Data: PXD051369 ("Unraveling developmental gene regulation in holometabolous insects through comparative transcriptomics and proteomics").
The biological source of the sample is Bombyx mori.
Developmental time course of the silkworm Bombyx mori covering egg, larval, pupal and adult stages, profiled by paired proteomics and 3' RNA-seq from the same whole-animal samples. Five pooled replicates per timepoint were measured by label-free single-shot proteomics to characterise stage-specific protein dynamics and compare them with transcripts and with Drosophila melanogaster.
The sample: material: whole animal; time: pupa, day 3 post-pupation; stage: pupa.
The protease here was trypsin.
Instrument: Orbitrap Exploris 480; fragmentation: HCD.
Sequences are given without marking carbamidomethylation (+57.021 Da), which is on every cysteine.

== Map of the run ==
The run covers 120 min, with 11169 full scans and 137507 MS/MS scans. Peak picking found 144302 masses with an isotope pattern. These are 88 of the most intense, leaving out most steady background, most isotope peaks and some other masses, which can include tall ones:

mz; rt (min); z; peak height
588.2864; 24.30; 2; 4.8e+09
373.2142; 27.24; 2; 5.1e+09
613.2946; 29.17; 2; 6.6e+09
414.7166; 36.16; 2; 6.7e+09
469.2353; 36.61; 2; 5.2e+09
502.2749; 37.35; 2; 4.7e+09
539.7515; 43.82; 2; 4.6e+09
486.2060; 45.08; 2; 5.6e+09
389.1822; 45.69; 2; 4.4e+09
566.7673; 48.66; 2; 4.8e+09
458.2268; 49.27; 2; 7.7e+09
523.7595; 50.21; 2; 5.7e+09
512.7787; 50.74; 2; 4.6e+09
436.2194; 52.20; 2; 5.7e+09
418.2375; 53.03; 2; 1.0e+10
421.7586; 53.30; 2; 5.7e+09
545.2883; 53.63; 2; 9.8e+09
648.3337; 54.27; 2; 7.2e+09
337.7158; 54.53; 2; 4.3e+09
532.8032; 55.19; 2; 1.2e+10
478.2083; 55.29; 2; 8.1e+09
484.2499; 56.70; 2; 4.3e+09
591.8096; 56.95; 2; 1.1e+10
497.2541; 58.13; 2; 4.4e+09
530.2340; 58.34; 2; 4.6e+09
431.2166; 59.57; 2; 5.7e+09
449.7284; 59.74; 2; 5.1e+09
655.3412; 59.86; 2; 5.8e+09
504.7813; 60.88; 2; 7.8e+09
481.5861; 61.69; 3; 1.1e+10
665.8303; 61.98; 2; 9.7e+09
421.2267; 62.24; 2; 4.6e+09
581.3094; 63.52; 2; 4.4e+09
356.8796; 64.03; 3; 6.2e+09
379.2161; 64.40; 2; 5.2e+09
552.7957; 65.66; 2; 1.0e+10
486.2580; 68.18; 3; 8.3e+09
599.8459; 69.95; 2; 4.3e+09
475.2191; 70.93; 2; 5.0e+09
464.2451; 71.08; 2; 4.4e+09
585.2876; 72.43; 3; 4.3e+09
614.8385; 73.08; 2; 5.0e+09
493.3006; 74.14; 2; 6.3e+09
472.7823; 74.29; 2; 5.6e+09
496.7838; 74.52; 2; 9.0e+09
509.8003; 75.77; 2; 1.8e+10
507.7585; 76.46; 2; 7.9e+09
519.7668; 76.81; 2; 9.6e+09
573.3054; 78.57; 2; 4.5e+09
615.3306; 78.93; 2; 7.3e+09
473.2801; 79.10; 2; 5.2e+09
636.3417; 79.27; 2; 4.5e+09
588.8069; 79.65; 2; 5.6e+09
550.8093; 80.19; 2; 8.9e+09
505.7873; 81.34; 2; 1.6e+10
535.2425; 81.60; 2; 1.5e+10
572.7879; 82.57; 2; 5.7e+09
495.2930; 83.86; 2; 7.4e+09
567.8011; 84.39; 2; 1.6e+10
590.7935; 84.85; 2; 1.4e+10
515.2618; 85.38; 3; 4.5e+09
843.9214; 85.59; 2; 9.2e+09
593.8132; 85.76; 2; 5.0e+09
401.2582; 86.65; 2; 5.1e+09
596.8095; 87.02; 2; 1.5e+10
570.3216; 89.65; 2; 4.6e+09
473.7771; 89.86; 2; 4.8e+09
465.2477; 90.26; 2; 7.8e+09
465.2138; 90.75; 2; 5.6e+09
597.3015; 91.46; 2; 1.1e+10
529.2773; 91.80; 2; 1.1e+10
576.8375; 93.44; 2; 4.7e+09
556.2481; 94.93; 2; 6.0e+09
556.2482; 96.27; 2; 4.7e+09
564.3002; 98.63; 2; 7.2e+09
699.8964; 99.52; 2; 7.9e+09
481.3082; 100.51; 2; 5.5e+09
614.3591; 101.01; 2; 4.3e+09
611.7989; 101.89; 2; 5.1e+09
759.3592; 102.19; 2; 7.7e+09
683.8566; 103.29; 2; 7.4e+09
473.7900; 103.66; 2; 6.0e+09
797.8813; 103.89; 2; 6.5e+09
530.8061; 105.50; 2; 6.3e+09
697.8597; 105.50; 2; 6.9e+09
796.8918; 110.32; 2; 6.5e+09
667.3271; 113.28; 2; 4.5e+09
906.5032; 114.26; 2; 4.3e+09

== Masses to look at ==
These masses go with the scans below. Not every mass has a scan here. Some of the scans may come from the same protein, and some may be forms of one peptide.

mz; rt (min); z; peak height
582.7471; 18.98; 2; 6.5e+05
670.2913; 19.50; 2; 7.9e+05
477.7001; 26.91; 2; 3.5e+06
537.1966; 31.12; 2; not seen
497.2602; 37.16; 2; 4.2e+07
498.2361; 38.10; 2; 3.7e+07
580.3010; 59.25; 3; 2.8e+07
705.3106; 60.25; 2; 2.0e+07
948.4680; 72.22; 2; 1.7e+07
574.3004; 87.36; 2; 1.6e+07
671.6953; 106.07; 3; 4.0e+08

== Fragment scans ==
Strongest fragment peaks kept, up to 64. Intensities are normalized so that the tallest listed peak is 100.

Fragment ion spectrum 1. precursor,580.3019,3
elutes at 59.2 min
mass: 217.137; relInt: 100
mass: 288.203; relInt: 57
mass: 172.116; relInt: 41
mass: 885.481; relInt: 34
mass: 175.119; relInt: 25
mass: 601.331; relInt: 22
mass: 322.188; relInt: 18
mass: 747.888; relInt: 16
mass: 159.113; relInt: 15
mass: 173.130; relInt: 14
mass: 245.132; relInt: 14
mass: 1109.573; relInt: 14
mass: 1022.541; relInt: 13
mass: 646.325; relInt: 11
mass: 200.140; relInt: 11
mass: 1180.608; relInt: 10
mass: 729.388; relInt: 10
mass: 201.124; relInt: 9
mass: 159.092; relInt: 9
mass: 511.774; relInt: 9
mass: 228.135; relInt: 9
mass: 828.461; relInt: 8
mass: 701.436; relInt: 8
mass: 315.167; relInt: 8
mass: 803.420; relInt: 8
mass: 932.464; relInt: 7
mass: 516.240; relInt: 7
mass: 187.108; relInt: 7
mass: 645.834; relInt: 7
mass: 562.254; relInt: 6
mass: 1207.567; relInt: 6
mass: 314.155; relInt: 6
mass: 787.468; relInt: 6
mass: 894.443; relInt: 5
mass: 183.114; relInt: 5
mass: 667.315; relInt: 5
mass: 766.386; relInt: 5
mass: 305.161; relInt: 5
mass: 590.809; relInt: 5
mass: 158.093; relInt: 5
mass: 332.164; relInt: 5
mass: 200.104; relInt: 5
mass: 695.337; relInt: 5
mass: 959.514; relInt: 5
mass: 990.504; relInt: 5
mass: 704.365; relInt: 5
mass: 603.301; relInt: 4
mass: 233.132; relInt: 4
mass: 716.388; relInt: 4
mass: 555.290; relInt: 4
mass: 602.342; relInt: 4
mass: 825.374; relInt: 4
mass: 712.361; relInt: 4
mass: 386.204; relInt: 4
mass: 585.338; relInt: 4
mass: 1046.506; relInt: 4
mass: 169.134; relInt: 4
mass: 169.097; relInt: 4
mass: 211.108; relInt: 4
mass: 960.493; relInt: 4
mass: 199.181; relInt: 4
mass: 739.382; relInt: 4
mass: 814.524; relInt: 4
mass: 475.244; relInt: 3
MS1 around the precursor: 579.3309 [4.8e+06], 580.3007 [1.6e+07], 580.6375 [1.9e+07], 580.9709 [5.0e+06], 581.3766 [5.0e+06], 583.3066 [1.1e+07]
Rank 1: MISVQASHGVQPTDLR (prob. 99%)
From: EGF-like domain-containing protein (A0A8R2R6G7)
Explained peaks: 175.119 y_1, 288.203 y_2, 601.331 y_5, 729.388 y_6, 828.461 y_7, 885.481 y_8, 1022.541 y_9, 511.774 y_9++, 1109.573 y_10, 555.290 y_10++, 1180.608 y_11, 590.809 y_11++, 704.365 y_13++, 747.888 y_14++, 245.132 b_2, 332.164 b_3, 158.093 y_1-NH3, 386.204 y_3-NH3, 712.361 y_6-NH3, 645.834 y_12-H2O++, 646.325 y_12-NH3++, 739.382 y_14-NH3++, 314.155 b_3-H2O, 217.137 a_2, 159.113 internal SV-CO, 169.097 internal SV-H2O, 173.130 internal IS-CO, 183.114 internal IS-H2O, 187.108 internal SV, 200.104 internal QA, 200.140 internal VQ-CO, 201.124 internal IS, 228.135 internal VQ, 315.167 internal SVQ

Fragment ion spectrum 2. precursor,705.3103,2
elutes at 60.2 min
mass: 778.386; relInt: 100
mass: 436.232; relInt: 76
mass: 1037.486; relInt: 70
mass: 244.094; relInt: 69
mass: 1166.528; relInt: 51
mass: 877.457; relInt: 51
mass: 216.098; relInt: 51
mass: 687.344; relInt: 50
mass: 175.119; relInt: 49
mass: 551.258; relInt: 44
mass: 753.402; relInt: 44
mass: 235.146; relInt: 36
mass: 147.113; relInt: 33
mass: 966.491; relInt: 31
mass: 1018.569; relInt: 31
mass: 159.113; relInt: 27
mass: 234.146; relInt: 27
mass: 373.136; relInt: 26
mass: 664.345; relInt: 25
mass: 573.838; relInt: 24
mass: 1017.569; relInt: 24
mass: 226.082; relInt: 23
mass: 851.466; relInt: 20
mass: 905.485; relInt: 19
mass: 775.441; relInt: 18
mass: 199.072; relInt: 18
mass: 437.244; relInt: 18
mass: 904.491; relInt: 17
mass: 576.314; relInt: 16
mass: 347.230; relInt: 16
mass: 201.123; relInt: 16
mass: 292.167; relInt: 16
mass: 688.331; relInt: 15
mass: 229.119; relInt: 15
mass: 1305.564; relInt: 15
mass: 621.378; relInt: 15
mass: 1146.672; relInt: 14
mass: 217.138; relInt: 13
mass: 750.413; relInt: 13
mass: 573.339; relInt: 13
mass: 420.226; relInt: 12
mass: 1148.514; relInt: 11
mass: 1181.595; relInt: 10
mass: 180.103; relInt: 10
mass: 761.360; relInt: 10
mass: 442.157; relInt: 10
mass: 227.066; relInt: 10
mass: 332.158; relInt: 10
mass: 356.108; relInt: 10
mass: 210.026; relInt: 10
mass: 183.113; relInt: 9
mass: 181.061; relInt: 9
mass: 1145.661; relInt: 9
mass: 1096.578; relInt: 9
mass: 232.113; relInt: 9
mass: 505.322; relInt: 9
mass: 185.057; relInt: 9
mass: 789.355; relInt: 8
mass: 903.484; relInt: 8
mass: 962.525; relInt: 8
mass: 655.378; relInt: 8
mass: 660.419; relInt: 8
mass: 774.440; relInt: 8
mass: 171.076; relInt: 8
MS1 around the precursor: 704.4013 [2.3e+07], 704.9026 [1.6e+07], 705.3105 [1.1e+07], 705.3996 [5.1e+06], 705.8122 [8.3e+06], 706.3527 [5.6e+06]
Rank 1: NEECVNIDGGFR (prob. 99%)
From: EGF-like domain-containing protein (A0A8R2R6G7)
Explained peaks: 175.119 y_1, 436.232 y_4, 551.258 y_5, 664.345 y_6, 778.386 y_7, 877.457 y_8, 1037.486 y_9, 1166.528 y_10, 244.094 b_2, 373.136 b_3, 761.360 y_7-NH3, 1148.514 y_10-H2O, 226.082 b_2-H2O, 227.066 b_2-NH3, 356.108 b_3-NH3, 216.098 a_2, 201.123 internal ID-CO, 229.119 internal ID

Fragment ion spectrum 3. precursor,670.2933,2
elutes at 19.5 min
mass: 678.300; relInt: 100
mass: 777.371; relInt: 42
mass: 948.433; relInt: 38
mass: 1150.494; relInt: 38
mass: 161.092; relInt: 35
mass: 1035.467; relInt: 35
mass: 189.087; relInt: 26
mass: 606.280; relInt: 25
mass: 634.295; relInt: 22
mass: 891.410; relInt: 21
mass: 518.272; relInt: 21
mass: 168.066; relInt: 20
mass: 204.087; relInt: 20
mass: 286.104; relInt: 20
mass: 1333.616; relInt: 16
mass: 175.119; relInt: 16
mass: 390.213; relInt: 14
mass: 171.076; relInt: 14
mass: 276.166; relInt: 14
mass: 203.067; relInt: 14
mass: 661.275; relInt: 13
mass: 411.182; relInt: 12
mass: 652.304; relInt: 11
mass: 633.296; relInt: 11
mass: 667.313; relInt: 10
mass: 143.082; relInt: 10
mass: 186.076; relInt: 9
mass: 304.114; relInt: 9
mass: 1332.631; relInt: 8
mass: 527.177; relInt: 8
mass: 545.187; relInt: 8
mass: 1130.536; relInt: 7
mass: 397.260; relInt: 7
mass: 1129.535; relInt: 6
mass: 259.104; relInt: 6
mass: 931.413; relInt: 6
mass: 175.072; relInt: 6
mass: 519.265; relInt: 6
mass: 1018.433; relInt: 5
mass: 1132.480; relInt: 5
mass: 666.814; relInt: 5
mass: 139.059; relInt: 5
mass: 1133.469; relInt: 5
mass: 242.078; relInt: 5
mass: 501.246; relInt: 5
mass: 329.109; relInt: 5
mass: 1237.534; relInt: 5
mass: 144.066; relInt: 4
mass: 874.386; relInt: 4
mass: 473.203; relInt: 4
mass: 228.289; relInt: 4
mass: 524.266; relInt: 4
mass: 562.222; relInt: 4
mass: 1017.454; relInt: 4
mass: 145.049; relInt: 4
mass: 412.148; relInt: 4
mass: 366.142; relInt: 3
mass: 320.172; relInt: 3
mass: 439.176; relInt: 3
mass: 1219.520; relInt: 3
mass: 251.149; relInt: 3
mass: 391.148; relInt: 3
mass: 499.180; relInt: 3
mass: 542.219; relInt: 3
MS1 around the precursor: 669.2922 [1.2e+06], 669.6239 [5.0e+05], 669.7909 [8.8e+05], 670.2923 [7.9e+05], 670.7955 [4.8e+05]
Rank 1: TSDSGNVCQNTR as its M+1 isotope (prob. 99%)
From: EGF-like domain-containing protein (A0A8R2R6G7)
Explained peaks: 175.119 y_1, 276.166 y_2, 390.213 y_3, 518.272 y_4, 678.300 y_5, 777.371 y_6, 891.410 y_7, 948.433 y_8, 1035.467 y_9, 1150.494 y_10, 1237.534 y_11, 189.087 b_2, 304.114 b_3, 391.148 b_4, 661.275 b_7, 501.246 y_4-NH3, 874.386 y_7-NH3, 931.413 y_8-NH3, 1017.454 y_9-H2O, 1018.433 y_9-NH3, 1132.480 y_10-H2O, 1133.469 y_10-NH3, 1219.520 y_11-H2O, 171.076 b_2-H2O, 286.104 b_3-H2O, 545.187 b_6-NH3, 161.092 a_2, 175.072 internal SD-CO, 203.067 internal SD, 259.104 internal SGN

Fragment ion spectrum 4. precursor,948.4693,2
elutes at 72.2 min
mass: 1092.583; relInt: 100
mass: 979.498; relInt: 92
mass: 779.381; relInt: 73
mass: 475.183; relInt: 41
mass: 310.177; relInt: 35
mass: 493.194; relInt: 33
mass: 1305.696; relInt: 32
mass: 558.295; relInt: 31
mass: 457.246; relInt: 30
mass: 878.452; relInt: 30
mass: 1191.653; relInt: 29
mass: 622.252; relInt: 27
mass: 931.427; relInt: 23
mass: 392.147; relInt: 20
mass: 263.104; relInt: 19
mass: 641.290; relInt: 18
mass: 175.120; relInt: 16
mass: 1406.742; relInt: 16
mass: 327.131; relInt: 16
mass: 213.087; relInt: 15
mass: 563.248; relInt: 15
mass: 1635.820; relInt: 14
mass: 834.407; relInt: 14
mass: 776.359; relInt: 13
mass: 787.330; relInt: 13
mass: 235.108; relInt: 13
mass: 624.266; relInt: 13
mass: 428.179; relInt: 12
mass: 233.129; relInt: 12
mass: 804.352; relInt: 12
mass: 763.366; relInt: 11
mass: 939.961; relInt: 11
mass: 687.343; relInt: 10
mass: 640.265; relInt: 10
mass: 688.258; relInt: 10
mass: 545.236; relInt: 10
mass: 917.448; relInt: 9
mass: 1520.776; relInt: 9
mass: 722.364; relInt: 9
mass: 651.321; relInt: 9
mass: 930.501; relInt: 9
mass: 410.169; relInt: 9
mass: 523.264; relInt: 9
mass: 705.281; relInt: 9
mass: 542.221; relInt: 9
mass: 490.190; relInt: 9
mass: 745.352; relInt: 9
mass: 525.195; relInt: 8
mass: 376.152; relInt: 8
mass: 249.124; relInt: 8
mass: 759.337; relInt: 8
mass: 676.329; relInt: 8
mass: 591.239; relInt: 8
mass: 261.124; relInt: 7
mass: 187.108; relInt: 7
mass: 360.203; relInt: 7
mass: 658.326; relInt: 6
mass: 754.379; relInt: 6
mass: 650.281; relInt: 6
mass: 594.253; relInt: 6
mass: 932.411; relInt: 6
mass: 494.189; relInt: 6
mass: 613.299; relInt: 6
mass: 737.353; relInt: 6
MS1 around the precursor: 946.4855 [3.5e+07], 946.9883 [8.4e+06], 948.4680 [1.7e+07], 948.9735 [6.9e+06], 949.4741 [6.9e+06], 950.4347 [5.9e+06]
Rank 1: YPDNTNVITVGAQYGQR (prob. 99%)
From: EGF-like domain-containing protein (A0A8R2R6G7)
Explained peaks: 175.120 y_1, 360.203 y_3, 523.264 y_4, 651.321 y_5, 722.364 y_6, 779.381 y_7, 878.452 y_8, 979.498 y_9, 1092.583 y_10, 1191.653 y_11, 1305.696 y_12, 1406.742 y_13, 1520.776 y_14, 1635.820 y_15, 261.124 b_2, 376.152 b_3, 490.190 b_4, 591.239 b_5, 705.281 b_6, 804.352 b_7, 917.448 b_8, 688.258 b_6-NH3, 787.330 b_7-NH3, 233.129 a_2, 563.248 a_5, 776.359 a_7, 939.961 precursor-NH3++, 213.087 internal PD, 327.131 internal PDN, 428.179 internal PDNT, 542.221 internal PDNTN, 641.290 internal PDNTNV

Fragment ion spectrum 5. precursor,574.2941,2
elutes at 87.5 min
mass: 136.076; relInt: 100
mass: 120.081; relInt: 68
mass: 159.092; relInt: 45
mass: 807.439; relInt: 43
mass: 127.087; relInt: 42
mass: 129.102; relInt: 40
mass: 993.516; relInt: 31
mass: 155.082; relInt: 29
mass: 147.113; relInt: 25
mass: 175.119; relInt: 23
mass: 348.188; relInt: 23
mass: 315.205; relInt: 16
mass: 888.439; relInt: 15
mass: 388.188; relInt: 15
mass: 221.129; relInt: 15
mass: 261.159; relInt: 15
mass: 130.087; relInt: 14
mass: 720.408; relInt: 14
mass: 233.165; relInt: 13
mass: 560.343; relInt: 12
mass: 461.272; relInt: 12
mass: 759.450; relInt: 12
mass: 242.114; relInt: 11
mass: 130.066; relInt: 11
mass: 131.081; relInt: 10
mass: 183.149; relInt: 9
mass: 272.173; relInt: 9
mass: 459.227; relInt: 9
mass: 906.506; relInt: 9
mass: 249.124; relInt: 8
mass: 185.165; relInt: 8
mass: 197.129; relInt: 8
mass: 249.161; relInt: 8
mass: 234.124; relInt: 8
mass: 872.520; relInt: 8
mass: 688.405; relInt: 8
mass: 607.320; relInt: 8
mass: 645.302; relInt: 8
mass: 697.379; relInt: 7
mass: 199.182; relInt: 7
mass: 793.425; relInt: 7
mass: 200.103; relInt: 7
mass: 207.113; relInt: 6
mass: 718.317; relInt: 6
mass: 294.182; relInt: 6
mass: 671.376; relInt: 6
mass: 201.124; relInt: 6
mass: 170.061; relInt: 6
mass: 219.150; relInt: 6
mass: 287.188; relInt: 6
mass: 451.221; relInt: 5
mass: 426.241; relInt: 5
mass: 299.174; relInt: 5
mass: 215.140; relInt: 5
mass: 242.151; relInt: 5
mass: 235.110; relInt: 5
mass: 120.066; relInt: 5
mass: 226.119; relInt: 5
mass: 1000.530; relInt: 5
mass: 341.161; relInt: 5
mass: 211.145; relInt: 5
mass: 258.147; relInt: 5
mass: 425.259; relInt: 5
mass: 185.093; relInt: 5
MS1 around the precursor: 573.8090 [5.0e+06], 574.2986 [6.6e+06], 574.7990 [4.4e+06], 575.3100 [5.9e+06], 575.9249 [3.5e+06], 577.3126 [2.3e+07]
Rank 1: GPWSLRPSFT (prob. 90%)
From: EGF-like domain-containing protein (A0A8R2R6G7)
Explained peaks: 120.066 y_1, 451.221 y_4, 607.320 y_5, 720.408 y_6, 807.439 y_7, 993.516 y_8, 155.082 b_2, 341.161 b_3, 697.379 b_6, 249.124 y_2-H2O, 127.087 a_2, 120.081 immonium F, 159.092 immonium W

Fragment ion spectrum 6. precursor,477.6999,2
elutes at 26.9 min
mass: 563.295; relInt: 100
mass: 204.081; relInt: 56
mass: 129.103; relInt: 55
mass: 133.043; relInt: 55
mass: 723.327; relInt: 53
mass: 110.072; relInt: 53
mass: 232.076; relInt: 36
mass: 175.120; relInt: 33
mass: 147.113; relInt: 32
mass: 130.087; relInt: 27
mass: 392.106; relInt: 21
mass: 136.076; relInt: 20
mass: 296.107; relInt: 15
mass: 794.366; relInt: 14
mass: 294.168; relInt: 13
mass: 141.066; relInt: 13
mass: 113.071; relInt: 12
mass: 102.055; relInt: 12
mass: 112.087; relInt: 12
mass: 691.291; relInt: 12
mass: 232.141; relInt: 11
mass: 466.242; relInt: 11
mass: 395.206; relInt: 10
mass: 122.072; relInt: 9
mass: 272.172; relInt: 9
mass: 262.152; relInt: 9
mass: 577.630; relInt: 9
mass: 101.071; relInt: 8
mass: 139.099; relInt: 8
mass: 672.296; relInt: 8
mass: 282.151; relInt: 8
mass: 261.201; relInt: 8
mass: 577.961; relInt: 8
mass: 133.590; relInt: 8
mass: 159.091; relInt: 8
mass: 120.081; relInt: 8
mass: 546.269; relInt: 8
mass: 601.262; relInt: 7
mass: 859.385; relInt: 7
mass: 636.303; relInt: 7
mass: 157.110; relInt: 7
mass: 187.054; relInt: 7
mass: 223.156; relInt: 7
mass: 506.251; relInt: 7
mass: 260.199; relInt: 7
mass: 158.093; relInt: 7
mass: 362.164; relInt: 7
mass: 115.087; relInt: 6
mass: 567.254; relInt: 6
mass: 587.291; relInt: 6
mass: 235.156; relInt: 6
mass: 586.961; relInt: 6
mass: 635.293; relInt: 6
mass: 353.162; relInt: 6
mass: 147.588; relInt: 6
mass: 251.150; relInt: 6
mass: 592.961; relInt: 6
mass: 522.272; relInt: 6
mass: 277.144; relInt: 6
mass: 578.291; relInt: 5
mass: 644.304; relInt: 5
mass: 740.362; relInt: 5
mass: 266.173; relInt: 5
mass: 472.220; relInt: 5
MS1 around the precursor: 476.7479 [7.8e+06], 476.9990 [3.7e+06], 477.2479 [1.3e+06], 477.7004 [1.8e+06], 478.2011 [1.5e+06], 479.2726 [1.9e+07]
Rank 1: CACPAGYR (prob. 99%)
From: EGF-like domain-containing protein (A0A8R2R6G7)
Explained peaks: 175.120 y_1, 395.206 y_3, 466.242 y_4, 563.295 y_5, 282.151 y_5++, 723.327 y_6, 362.164 y_6++, 794.366 y_7, 232.076 b_2, 392.106 b_3, 157.110 y_1-H2O, 158.093 y_1-NH3, 546.269 y_5-NH3, 133.043 a_1, 204.081 a_2, 112.087 immonium R-NH3, 136.076 immonium Y

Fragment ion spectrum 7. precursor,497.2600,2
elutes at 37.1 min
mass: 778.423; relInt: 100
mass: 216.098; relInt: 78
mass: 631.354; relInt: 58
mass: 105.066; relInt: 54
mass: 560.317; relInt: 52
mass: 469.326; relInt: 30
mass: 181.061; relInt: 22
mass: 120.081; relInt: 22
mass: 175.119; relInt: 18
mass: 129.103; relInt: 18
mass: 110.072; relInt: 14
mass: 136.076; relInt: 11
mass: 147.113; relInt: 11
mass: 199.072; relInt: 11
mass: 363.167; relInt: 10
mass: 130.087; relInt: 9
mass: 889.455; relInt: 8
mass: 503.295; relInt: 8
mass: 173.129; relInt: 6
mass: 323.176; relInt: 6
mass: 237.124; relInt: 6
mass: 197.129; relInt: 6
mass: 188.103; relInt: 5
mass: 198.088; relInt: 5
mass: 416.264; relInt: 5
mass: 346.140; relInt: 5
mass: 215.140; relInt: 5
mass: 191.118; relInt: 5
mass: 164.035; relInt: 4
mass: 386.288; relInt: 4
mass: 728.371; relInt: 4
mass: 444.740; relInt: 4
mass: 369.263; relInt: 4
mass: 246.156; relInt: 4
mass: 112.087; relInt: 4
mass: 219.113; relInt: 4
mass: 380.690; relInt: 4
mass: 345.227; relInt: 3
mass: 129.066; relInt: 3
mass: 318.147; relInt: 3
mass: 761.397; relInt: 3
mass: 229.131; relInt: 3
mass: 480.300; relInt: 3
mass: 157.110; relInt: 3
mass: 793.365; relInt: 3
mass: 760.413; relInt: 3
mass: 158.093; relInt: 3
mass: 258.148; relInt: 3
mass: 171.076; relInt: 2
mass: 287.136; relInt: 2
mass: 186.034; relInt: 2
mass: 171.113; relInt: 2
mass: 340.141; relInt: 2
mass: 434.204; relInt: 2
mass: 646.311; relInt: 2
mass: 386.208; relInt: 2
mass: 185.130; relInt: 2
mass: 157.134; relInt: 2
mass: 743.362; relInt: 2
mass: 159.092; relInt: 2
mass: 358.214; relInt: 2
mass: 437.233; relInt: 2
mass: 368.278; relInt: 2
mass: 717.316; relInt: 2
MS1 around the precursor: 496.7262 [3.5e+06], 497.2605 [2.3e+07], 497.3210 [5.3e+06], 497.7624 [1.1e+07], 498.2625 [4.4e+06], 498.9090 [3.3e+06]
Rank 1: SQFAGSAVAR (prob. 99%)
From: EGF-like domain-containing protein (A0A8R2R6G7)
Explained peaks: 175.119 y_1, 246.156 y_2, 345.227 y_3, 416.264 y_4, 503.295 y_5, 560.317 y_6, 631.354 y_7, 778.423 y_8, 216.098 b_2, 363.167 b_3, 434.204 b_4, 157.110 y_1-H2O, 158.093 y_1-NH3, 229.131 y_2-NH3, 760.413 y_8-H2O, 761.397 y_8-NH3, 889.455 y_9-NH3, 444.740 y_9-H2O++, 198.088 b_2-H2O, 199.072 b_2-NH3, 346.140 b_3-NH3, 188.103 a_2, 129.066 internal AG, 171.113 internal AV, 191.118 internal FA-CO, 219.113 internal FA, 258.148 internal SAV, 287.136 internal AGSA, 112.087 immonium R-NH3, 120.081 immonium F

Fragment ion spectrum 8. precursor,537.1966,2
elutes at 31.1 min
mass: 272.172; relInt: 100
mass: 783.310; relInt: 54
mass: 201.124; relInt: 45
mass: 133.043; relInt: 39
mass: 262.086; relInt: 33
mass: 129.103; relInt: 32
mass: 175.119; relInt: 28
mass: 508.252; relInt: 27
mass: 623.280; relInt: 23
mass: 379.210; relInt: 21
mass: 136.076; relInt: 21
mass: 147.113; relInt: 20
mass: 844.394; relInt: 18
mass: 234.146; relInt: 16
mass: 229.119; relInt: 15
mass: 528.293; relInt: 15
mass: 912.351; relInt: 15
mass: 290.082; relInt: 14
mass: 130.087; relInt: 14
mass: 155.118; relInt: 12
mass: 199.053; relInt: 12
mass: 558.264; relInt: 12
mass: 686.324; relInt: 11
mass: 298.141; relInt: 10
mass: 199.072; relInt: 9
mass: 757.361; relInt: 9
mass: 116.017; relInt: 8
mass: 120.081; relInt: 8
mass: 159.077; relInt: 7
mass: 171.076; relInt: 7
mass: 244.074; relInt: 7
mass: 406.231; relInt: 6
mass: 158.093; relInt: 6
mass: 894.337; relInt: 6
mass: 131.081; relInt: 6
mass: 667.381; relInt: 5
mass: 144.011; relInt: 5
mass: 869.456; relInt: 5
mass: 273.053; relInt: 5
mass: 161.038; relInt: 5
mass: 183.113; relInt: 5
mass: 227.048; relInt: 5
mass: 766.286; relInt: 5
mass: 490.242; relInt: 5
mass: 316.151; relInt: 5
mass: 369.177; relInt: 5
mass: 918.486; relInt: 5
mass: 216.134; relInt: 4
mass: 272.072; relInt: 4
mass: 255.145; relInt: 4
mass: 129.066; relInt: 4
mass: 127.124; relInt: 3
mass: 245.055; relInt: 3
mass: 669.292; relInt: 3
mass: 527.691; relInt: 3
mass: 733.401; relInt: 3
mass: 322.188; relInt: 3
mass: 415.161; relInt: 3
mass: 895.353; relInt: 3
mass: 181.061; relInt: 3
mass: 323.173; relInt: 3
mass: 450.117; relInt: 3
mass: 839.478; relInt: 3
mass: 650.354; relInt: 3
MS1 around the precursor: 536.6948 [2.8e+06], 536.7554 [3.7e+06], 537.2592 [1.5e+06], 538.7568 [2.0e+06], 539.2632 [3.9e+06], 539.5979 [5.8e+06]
Rank 1: CECDEGFR as its M+1 isotope (prob. 99%)
From: EGF-like domain-containing protein (A0A8R2R6G7)
Explained peaks: 175.119 y_1, 322.188 y_2, 379.210 y_3, 508.252 y_4, 623.280 y_5, 783.310 y_6, 912.351 y_7, 290.082 b_2, 450.117 b_3, 158.093 y_1-NH3, 490.242 y_4-H2O, 766.286 y_6-NH3, 894.337 y_7-H2O, 272.072 b_2-H2O, 133.043 a_1, 262.086 a_2, 527.691 precursor-H2O++, 120.081 immonium F

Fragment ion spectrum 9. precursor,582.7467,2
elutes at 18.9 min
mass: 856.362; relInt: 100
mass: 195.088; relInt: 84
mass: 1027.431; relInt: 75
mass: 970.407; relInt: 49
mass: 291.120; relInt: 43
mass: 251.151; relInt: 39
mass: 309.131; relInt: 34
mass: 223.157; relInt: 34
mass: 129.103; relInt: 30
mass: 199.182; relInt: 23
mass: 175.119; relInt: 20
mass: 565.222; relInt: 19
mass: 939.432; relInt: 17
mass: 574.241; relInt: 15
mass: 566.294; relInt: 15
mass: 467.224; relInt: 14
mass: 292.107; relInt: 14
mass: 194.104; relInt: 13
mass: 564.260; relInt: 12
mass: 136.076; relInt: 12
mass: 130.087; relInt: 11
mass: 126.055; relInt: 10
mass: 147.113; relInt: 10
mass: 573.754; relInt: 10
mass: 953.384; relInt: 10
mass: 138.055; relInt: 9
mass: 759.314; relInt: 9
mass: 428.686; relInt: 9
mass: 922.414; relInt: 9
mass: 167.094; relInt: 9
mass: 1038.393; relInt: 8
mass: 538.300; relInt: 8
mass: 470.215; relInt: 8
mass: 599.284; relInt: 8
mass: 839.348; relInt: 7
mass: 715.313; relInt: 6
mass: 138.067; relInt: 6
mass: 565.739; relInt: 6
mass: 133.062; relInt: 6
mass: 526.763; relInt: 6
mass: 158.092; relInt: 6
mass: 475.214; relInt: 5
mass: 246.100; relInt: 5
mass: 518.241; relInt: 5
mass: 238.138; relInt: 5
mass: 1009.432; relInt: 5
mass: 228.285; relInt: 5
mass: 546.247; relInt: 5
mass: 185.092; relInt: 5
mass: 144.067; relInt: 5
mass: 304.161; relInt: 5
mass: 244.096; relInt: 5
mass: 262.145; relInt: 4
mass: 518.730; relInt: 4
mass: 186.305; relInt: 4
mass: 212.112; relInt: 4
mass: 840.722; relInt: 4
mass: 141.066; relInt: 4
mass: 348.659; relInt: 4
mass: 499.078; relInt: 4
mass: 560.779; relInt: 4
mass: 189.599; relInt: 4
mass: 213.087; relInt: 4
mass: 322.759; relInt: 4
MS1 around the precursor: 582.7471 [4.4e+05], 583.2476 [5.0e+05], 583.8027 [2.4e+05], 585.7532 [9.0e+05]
Rank 1: HGNPCSSYSR (prob. 99%)
From: EGF-like domain-containing protein (A0A8R2R6G7)
Explained peaks: 175.119 y_1, 599.284 y_5, 759.314 y_6, 856.362 y_7, 428.686 y_7++, 970.407 y_8, 1027.431 y_9, 195.088 b_2, 309.131 b_3, 158.092 y_1-NH3, 953.384 y_8-NH3, 291.120 b_3-H2O, 292.107 b_3-NH3, 167.094 a_2, 136.076 immonium Y

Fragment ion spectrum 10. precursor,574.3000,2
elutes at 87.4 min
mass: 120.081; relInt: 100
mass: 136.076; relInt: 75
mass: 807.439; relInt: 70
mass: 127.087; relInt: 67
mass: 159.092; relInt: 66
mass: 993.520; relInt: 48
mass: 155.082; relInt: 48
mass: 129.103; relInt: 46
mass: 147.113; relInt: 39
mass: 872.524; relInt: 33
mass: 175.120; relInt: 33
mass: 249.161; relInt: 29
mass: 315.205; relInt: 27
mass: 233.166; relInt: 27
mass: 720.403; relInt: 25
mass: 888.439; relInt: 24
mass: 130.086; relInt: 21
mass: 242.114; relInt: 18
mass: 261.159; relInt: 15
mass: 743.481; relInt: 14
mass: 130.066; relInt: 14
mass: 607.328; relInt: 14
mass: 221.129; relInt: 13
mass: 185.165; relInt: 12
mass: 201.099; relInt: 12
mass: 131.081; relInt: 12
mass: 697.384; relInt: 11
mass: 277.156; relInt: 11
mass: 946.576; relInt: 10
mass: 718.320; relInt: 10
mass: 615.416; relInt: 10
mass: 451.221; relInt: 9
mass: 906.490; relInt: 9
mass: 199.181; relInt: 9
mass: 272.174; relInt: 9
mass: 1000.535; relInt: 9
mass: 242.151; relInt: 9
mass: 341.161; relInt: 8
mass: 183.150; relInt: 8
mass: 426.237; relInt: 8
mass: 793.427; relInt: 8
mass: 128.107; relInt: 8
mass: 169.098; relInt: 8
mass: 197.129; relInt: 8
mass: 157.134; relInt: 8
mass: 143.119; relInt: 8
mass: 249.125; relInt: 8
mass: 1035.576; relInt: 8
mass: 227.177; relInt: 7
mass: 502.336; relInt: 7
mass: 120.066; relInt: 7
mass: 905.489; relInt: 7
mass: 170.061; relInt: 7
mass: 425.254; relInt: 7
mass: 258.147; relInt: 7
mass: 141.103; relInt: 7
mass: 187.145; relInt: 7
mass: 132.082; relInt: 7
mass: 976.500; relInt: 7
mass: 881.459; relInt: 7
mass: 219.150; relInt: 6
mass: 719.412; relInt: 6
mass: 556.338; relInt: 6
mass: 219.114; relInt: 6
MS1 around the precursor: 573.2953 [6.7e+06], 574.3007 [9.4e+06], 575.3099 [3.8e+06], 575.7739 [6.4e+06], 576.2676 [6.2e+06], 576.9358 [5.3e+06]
The same precursor as scan 5 and at about the same time. Shared peaks include that scan's b_3, b_6, y_1, y_4, y_5, y_6, y_7 and y_8.
Rank 1: GPWSLRPSFT (prob. 99%)
From: EGF-like domain-containing protein (A0A8R2R6G7)
Explained peaks: 120.066 y_1, 451.221 y_4, 607.328 y_5, 720.403 y_6, 807.439 y_7, 993.520 y_8, 155.082 b_2, 341.161 b_3, 697.384 b_6, 881.459 b_8, 249.125 y_2-H2O, 976.500 y_8-NH3, 127.087 a_2, 120.081 immonium F, 159.092 immonium W

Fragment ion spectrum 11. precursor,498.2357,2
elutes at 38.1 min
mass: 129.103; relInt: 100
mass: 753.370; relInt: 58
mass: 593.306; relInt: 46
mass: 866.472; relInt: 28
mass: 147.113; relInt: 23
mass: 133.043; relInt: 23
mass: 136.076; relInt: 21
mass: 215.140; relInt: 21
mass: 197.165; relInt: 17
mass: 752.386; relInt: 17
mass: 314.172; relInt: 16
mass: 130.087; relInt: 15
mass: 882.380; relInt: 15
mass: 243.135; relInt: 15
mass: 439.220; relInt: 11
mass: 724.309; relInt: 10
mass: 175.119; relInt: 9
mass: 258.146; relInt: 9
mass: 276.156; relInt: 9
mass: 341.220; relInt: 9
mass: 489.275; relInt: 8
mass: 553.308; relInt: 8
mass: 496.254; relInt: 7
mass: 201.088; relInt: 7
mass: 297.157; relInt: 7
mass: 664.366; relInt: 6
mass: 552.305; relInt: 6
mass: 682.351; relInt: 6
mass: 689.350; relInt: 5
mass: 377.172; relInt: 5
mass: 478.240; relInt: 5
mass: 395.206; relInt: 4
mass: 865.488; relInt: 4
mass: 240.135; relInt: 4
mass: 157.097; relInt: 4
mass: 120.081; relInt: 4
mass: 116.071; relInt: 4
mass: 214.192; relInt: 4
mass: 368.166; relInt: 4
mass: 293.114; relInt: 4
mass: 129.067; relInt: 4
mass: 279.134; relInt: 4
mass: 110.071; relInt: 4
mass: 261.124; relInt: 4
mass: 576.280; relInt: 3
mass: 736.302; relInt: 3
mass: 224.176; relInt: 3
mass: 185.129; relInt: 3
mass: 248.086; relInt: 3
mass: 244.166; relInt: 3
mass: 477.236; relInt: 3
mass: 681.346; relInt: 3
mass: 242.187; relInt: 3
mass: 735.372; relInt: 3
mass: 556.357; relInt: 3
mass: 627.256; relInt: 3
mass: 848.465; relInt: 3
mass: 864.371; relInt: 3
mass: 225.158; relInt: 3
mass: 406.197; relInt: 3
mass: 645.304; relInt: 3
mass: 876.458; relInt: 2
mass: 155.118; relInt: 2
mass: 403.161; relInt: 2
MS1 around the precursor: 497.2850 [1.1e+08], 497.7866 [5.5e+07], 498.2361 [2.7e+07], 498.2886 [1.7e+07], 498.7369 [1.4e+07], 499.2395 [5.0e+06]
Rank 1: IECPTGYR (prob. 99%)
From: EGF-like domain-containing protein (A0A8R2R6G7)
Explained peaks: 175.119 y_1, 395.206 y_3, 496.254 y_4, 593.306 y_5, 297.157 y_5++, 377.172 y_6++, 882.380 y_7, 243.135 b_2, 403.161 b_3, 478.240 y_4-H2O, 576.280 y_5-NH3, 368.166 y_6-H2O++, 864.371 y_7-H2O, 215.140 a_2, 133.043 immonium C(cam), 136.076 immonium Y
Apparently also in the isolation window: KIAELYEK (2+), giving 147.113 y_1, 242.187 b_2, 276.156 y_2, 439.220 y_3, 552.305 y_4, 681.346 y_5, 752.386 y_6

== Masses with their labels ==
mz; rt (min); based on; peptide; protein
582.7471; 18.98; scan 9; HGNPCSSYSR; EGF-like domain-containing protein (A0A8R2R6G7)
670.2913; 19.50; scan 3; TSDSGNVCQNTR as its M+1 isotope; EGF-like domain-containing protein (A0A8R2R6G7)
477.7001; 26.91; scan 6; CACPAGYR; EGF-like domain-containing protein (A0A8R2R6G7)
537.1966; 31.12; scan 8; CECDEGFR as its M+1 isotope; EGF-like domain-containing protein (A0A8R2R6G7)
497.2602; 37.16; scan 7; SQFAGSAVAR; EGF-like domain-containing protein (A0A8R2R6G7)
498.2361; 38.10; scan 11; IECPTGYR; EGF-like domain-containing protein (A0A8R2R6G7)
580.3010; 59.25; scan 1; MISVQASHGVQPTDLR; EGF-like domain-containing protein (A0A8R2R6G7)
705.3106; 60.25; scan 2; NEECVNIDGGFR; EGF-like domain-containing protein (A0A8R2R6G7)
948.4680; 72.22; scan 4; YPDNTNVITVGAQYGQR; EGF-like domain-containing protein (A0A8R2R6G7)
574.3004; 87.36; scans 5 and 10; GPWSLRPSFT; EGF-like domain-containing protein (A0A8R2R6G7)
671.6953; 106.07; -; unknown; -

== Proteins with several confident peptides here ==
- Scans 1, 2, 3, 4, 5, 6, 7, 8, 9, 10 and 11: 10 peptides of EGF-like domain-containing protein (A0A8R2R6G7). These scans cover residues 900-911, 956-982, 1056-1065, 1075-1082, 1164-1171, 1195-1206, 1214-1221, 1288-1303 and 1340-1349 of its 1359 residues.